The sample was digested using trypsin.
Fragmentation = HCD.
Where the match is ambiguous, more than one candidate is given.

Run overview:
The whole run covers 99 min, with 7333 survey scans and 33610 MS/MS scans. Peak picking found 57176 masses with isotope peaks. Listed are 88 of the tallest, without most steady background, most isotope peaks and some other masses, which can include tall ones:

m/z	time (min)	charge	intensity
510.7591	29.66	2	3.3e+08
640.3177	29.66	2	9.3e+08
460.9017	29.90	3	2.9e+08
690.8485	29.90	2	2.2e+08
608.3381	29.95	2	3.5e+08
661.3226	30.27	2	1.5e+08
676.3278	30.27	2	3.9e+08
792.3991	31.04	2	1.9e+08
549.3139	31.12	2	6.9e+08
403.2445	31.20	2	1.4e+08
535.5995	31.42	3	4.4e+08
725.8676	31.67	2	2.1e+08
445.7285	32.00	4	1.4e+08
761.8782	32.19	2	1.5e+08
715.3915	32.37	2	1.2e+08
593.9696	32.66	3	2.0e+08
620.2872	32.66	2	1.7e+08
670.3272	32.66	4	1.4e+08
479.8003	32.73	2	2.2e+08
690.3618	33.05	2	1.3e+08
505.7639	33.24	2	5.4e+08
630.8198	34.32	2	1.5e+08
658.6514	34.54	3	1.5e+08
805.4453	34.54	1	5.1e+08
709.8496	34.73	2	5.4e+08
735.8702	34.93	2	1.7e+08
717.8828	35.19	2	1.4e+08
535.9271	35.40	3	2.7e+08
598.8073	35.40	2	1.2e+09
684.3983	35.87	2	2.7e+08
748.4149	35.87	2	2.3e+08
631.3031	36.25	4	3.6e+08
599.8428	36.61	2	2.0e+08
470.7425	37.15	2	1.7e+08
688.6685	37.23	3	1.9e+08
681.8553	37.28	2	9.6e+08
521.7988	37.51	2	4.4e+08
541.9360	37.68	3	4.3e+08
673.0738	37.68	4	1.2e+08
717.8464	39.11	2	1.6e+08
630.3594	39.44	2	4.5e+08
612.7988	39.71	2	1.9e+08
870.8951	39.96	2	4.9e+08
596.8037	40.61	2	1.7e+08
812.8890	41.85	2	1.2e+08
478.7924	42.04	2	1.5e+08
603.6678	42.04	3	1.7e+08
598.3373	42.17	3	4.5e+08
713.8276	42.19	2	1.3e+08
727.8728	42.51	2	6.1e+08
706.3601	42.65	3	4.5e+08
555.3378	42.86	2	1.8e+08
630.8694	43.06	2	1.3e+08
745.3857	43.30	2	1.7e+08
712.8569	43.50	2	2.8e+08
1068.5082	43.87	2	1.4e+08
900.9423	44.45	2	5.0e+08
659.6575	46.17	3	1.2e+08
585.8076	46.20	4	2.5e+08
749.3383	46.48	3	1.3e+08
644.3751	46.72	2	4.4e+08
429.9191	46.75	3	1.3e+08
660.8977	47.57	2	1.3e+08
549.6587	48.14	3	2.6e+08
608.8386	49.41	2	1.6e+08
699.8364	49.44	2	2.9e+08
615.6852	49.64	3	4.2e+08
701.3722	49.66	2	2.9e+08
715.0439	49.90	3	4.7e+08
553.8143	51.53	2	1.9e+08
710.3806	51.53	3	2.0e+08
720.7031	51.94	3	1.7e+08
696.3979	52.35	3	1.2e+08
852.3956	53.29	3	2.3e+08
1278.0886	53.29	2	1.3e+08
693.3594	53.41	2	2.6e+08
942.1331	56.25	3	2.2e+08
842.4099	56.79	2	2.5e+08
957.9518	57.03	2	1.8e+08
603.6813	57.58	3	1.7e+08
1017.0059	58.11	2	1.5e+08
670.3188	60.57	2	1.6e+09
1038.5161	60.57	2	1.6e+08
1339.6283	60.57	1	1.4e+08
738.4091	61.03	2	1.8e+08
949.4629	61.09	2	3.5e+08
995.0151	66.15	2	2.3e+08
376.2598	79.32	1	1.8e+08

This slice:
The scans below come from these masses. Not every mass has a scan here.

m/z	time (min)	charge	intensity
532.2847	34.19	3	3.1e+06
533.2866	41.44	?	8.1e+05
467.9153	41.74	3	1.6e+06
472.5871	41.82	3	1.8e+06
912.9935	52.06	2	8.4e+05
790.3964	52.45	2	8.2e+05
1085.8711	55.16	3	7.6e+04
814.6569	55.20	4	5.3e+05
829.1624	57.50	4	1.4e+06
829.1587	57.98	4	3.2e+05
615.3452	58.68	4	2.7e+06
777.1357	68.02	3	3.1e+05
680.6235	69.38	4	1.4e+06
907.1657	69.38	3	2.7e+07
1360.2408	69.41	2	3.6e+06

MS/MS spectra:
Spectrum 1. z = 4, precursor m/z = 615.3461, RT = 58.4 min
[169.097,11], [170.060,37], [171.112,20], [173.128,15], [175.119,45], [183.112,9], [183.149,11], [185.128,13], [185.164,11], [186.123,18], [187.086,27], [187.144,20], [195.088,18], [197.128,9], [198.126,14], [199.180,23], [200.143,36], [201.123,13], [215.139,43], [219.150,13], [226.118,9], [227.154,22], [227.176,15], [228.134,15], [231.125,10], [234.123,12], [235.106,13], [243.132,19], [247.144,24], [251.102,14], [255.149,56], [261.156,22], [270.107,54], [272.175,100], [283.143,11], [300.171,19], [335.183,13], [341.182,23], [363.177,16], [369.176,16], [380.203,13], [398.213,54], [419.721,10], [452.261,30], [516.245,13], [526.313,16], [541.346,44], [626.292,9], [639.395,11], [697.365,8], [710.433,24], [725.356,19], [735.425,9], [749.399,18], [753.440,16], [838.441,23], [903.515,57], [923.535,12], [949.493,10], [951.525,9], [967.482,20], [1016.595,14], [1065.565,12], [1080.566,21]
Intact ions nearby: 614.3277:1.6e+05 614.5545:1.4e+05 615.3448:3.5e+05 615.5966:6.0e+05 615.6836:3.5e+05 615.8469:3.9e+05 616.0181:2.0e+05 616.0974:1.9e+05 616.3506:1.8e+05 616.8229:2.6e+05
ID: unassigned

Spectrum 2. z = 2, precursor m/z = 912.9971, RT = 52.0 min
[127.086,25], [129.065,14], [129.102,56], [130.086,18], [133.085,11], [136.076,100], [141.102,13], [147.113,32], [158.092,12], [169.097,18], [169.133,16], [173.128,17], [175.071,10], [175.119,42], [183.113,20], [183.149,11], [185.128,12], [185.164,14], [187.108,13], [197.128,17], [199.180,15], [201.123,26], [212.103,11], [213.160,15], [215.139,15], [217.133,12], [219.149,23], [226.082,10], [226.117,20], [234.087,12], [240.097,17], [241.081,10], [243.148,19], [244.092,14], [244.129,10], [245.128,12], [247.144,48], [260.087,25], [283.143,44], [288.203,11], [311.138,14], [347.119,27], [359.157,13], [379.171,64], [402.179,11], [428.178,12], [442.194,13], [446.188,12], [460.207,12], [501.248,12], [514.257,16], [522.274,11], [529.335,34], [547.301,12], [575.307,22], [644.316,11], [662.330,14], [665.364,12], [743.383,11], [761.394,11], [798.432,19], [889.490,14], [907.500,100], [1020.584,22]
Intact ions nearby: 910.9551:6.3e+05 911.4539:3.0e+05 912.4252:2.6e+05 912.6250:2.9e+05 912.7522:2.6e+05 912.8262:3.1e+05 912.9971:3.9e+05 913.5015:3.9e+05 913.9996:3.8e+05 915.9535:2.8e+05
ID: LSSGDVFVIPAGH[+15.9949]PVSVK (30%) or LSSGDVFVIP[+15.9949]AGHPVSVK (10%)
The fragments leave the site open.
Fragment ions under the best match:
  129.102 y1-18
  130.086 y1-17
  147.113 y1
  173.128 a2
  183.113 b2-18
  201.123 b2
  226.117 int PAG
  260.087 int SGD
  347.119 int SSGD
  359.157 int SGDV
  379.171 int PAGH[+15.9949]
  442.194 b5-18
  460.207 b5
  529.335 y5
  665.364 y6-17
  889.490 y9-18
  907.500 y9
  1020.584 y10

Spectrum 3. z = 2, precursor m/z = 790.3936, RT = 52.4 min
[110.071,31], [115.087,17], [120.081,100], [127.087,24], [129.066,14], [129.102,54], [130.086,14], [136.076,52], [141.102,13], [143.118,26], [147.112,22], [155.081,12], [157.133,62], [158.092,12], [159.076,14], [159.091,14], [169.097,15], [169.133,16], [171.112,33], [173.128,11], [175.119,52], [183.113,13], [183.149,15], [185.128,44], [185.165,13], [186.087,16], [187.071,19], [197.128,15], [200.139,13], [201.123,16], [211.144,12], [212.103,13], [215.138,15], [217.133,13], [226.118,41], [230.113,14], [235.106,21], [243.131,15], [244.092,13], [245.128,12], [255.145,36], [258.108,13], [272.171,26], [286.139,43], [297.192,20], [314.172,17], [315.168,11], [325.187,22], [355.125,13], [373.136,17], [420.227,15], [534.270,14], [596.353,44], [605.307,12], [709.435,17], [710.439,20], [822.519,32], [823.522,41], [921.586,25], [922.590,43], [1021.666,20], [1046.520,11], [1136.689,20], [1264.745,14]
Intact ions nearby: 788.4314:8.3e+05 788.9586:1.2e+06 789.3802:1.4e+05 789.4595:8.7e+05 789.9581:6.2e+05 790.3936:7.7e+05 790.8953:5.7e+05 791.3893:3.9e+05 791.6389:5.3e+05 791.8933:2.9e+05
ID: VADFTGAAELANC[+57.0215]LK (90%)
Fragment ions:
  120.081 imm(F)
  129.102 y1-18
  130.086 y1-17
  143.118 a2
  147.112 y1
  171.112 b2
  286.139 b3
  420.227 y3
  534.270 y4
  605.307 y5
  1046.520 b11
Likely also present: ALEGADVVIIPAGVPR (2+), giving y1 175.119, b2 185.128, y2 272.171, b3 314.172, y6 596.353, y7 709.435, y8 822.519, y9 921.586

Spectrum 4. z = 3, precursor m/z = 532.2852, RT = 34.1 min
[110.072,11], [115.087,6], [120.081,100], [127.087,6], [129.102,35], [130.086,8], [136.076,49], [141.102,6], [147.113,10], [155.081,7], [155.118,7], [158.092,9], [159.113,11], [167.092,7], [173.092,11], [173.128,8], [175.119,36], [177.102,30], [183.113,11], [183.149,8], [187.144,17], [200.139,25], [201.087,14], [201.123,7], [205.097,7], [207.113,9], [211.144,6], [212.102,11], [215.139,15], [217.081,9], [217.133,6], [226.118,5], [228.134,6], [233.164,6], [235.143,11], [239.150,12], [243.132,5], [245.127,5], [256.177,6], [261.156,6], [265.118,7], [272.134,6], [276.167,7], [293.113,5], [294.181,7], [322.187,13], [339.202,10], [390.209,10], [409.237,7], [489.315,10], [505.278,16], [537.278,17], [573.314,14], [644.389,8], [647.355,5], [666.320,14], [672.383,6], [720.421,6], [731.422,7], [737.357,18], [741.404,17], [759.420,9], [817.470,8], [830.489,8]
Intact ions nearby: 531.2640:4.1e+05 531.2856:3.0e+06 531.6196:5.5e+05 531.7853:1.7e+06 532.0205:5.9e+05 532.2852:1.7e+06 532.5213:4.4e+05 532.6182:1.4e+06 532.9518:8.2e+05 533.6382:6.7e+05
ID: VRPYGVSVAEFTNR (99%)
Fragment ions:
  120.081 b2-17^2+
  136.076 imm(Y)
  158.092 y1-17
  173.092 int AE-28
  175.119 y1
  201.087 int AE
  239.150 b2-17
  256.177 b2
  272.134 y2-17
  390.209 y3
  537.278 y4
  573.314 b5
  644.389 a6
  666.320 y5
  672.383 b6
  731.422 a7
  737.357 y6
  741.404 b7-18
  759.420 b7

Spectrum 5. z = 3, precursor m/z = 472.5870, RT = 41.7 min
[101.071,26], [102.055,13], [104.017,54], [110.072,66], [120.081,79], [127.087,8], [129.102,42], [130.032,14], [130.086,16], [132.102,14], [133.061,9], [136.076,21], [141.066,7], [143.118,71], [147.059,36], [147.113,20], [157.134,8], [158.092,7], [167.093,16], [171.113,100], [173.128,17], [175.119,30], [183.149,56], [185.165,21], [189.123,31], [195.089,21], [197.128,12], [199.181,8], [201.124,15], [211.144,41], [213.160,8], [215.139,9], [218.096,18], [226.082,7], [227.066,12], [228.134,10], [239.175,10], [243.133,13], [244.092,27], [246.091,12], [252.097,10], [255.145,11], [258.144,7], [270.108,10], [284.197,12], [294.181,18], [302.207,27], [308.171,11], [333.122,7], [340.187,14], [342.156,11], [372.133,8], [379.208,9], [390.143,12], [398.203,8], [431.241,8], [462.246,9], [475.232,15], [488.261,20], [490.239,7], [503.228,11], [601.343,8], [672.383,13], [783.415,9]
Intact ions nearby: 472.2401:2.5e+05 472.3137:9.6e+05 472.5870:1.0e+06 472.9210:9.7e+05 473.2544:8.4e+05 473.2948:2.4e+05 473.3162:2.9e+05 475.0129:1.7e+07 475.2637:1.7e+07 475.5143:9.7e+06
ID: C[+71.0371]ASGIIQAIGHFK (75%)
Fragment ions:
  101.071 imm(Q)
  110.072 imm(H)
  120.081 imm(F)
  129.102 y1-18
  130.086 y1-17
  147.059 a1
  147.113 y1
  218.096 a2
  246.091 b2
  258.144 int SGI
  284.197 int GII
  294.181 y2
  308.171 int IGH
  333.122 b3
  342.156 int GHF
  372.133 b4-18
  379.208 int AIGH
  390.143 b4
  431.241 y3
  475.232 a5
  488.261 y4
  503.228 b5
  601.343 y5
  672.383 y6
  783.415 y7-17

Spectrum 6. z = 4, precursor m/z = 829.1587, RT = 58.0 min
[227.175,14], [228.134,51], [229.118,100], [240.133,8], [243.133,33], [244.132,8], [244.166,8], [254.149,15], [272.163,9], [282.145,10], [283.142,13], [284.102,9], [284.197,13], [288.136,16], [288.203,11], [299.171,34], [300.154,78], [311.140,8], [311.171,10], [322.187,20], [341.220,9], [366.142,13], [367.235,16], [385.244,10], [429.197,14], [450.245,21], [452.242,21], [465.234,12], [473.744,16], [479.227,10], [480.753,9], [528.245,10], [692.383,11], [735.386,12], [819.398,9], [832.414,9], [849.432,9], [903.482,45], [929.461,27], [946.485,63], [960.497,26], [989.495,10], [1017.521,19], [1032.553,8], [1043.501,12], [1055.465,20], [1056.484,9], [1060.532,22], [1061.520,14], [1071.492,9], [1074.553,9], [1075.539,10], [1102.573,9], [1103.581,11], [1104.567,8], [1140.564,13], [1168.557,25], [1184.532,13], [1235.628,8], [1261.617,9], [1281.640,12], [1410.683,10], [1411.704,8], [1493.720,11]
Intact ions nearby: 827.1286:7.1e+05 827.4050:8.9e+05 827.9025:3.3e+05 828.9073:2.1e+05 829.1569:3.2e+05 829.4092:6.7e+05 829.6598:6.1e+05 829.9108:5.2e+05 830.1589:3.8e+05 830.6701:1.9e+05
ID: not identified

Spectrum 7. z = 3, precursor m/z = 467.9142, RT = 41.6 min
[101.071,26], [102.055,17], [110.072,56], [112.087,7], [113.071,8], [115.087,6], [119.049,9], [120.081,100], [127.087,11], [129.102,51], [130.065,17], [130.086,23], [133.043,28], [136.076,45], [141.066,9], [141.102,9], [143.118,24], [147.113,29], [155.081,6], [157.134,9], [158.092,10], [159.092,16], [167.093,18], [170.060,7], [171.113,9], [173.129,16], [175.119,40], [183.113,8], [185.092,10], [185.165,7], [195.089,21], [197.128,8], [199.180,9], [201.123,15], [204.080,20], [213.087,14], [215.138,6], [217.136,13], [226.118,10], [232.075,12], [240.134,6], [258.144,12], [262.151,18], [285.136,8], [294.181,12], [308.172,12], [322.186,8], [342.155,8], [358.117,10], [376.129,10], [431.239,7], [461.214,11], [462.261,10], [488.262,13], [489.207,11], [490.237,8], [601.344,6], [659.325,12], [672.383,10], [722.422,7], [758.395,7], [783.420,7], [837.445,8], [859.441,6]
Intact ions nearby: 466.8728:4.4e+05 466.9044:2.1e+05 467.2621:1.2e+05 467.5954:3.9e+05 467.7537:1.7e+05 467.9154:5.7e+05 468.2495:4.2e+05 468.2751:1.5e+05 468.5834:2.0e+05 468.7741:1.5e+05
ID: C[+57.0215]ASGIIQAIGHFK (99%)
Fragment ions:
  101.071 imm(Q)
  110.072 imm(H)
  120.081 imm(F)
  129.102 y1-18
  130.086 y1-17
  133.043 a1
  147.113 y1
  204.080 a2
  232.075 b2
  240.134 int SGI-18
  258.144 int SGI
  294.181 y2
  308.172 int IGH
  342.155 int GHF
  358.117 b4-18
  376.129 b4
  431.239 y3
  488.262 y4
  601.344 y5
  672.383 y6
  783.420 y7-17

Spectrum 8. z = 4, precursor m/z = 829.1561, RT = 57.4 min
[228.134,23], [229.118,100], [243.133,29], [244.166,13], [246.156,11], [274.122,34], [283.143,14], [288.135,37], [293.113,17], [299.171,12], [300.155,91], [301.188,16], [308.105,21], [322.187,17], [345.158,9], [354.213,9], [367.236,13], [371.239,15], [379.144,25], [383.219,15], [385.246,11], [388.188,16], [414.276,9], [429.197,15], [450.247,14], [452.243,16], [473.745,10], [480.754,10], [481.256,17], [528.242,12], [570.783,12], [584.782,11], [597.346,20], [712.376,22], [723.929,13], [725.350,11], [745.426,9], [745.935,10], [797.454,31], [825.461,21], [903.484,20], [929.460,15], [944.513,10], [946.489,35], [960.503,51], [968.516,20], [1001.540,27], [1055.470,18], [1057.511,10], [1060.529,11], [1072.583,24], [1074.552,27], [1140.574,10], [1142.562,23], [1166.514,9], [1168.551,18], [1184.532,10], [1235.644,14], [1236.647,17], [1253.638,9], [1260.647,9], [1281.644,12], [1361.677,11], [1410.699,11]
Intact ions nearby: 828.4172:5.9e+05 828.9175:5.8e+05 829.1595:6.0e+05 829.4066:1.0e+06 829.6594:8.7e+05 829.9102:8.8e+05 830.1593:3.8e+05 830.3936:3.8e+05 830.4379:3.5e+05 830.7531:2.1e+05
ID: none found

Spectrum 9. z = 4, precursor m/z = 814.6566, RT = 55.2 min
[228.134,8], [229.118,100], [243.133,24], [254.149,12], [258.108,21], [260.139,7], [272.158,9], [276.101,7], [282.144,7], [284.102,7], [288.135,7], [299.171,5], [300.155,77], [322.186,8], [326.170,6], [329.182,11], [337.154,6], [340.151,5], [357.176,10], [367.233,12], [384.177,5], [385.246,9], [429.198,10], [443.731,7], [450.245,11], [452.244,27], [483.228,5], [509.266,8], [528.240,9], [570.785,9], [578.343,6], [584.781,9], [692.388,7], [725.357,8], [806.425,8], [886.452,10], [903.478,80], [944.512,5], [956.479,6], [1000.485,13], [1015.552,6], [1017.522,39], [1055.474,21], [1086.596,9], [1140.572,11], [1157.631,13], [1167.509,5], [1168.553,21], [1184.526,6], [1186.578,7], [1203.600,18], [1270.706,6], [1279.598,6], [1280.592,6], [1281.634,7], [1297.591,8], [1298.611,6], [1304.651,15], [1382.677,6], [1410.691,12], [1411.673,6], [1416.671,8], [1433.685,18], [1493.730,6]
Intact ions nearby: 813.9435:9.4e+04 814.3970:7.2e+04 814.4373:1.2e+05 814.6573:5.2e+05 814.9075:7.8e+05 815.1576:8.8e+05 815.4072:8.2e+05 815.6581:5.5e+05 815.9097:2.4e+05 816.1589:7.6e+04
ID: LDALEPDNRIESEGGLIETWNPNNKQFR (90%)
Fragment ions:
  228.134 int GGL
  229.118 b2
  243.133 int LE
  260.139 int TW-28
  272.158 a3
  282.144 b3-18
  288.135 int TW
  300.155 b3
  322.186 y2
  357.176 int EGGL
  429.198 int DALE
  443.731 y7-17^2+
  450.245 y3
  452.244 y7^2+
  483.228 int PDNR
  509.266 y8^2+
  578.343 y4
  692.388 y5
  725.357 int PDNRIE
  806.425 y6
  886.452 y7-17
  903.478 y7
  1017.522 y8
  1168.553 b21-17^2+
  1186.578 y9-17
  1203.600 y9
  1304.651 y10
  1416.671 y11-17
  1433.685 y11

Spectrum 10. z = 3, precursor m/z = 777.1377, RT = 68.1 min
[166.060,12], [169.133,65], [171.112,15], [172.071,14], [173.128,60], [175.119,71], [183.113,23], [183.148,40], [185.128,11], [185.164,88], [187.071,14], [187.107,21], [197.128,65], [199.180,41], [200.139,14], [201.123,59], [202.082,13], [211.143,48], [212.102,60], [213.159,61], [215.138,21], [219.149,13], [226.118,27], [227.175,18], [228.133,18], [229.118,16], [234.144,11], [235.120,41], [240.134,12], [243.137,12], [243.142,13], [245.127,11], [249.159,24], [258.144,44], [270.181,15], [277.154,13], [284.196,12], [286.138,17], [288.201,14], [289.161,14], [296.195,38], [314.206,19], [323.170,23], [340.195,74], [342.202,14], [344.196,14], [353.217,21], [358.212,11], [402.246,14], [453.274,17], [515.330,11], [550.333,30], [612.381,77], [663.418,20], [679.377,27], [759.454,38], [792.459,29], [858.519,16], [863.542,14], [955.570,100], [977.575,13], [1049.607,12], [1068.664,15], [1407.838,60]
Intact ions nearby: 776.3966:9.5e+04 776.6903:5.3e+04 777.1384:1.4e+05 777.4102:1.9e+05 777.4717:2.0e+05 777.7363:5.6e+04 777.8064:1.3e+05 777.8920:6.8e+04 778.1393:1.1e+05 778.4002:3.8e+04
ID: LVTVGLPNKPLELPVFPLIGGR (99%)
Fragment ions:
  175.119 y1
  185.164 a2
  213.159 b2
  228.133 int IGG
  240.134 int TVG-18
  258.144 int TVG
  270.181 int VGL
  284.196 int LIG
  289.161 y3
  296.195 b3-18
  314.206 b3
  340.195 int PNK
  344.196 int PVF
  358.212 int FPL
  402.246 y4
  453.274 b9-17^2+
  515.330 y5
  550.333 int PNKPL
  612.381 y6
  679.377 int PNKPLE
  759.454 y7
  858.519 y8
  955.570 y9
  1068.664 y10
  1407.838 y13

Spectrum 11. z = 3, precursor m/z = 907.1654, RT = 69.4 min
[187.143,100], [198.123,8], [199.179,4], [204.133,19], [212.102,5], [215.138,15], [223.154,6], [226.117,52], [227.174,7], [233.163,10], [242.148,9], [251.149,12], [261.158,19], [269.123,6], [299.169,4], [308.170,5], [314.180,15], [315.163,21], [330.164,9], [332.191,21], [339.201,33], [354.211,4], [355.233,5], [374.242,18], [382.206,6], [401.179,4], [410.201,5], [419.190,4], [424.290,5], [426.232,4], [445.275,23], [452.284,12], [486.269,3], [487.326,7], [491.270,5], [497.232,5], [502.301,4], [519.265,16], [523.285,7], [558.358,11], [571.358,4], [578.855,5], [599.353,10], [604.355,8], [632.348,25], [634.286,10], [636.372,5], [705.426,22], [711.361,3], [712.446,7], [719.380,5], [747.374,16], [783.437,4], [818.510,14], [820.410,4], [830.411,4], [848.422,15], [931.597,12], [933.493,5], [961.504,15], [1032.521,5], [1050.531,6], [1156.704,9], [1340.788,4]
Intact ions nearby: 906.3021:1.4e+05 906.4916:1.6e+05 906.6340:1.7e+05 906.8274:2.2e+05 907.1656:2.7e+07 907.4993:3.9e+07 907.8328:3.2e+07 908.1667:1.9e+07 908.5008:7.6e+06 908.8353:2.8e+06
ID: TIDPNGLHLPSFSPSPQLIFIIQGK (99%)
Fragment ions:
  187.143 a2
  198.123 int PQ-28
  199.179 int LI-28
  204.133 y2
  212.102 int PN
  215.138 b2
  223.154 int LH-28
  226.117 int PQ
  227.174 int LI
  233.163 int IF-28
  242.148 int QL
  251.149 int LH
  261.158 int IF
  269.123 int PNG
  299.169 int IQG
  308.170 int GLH
  314.180 y3-18
  315.163 y3-17
  330.164 b3
  332.191 y3
  339.201 int PQL
  355.233 int QLI
  374.242 int LIF
  382.206 int PNGL
  410.201 int PSPQ
  419.190 int PSFS
  426.232 int SPQL
  445.275 y4
  452.284 int PQLI
  487.326 int LIFI
  502.301 int QLIF
  519.265 int PNGLH
  523.285 int PSPQL
  558.358 y5
  578.855 y10^2+
  599.353 int PQLIF
  632.348 int PNGLHL
  636.372 int PSPQLI
  705.426 y6
  711.361 b7
  818.510 y7
  830.411 b8-18
  848.422 b8
  931.597 y8
  961.504 b9
  1156.704 y10
  1340.788 y12

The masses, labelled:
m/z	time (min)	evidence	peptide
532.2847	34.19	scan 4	VRPYGVSVAEFTNR
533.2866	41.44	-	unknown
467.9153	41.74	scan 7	C[+57.0215]ASGIIQAIGHFK
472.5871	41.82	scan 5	C[+71.0371]ASGIIQAIGHFK (uncertain)
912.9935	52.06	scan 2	LSSGDVFVIPAGH[+15.9949]PVSVK (only a guess)
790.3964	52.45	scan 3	VADFTGAAELANC[+57.0215]LK
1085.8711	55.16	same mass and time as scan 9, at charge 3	LDALEPDNRIESEGGLIETWNPNNKQFR
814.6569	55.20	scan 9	LDALEPDNRIESEGGLIETWNPNNKQFR
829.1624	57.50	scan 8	unknown
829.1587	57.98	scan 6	unknown
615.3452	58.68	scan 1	unknown
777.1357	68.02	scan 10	LVTVGLPNKPLELPVFPLIGGR
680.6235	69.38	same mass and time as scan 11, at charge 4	TIDPNGLHLPSFSPSPQLIFIIQGK
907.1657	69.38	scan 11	TIDPNGLHLPSFSPSPQLIFIIQGK
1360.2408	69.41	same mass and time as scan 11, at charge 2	TIDPNGLHLPSFSPSPQLIFIIQGK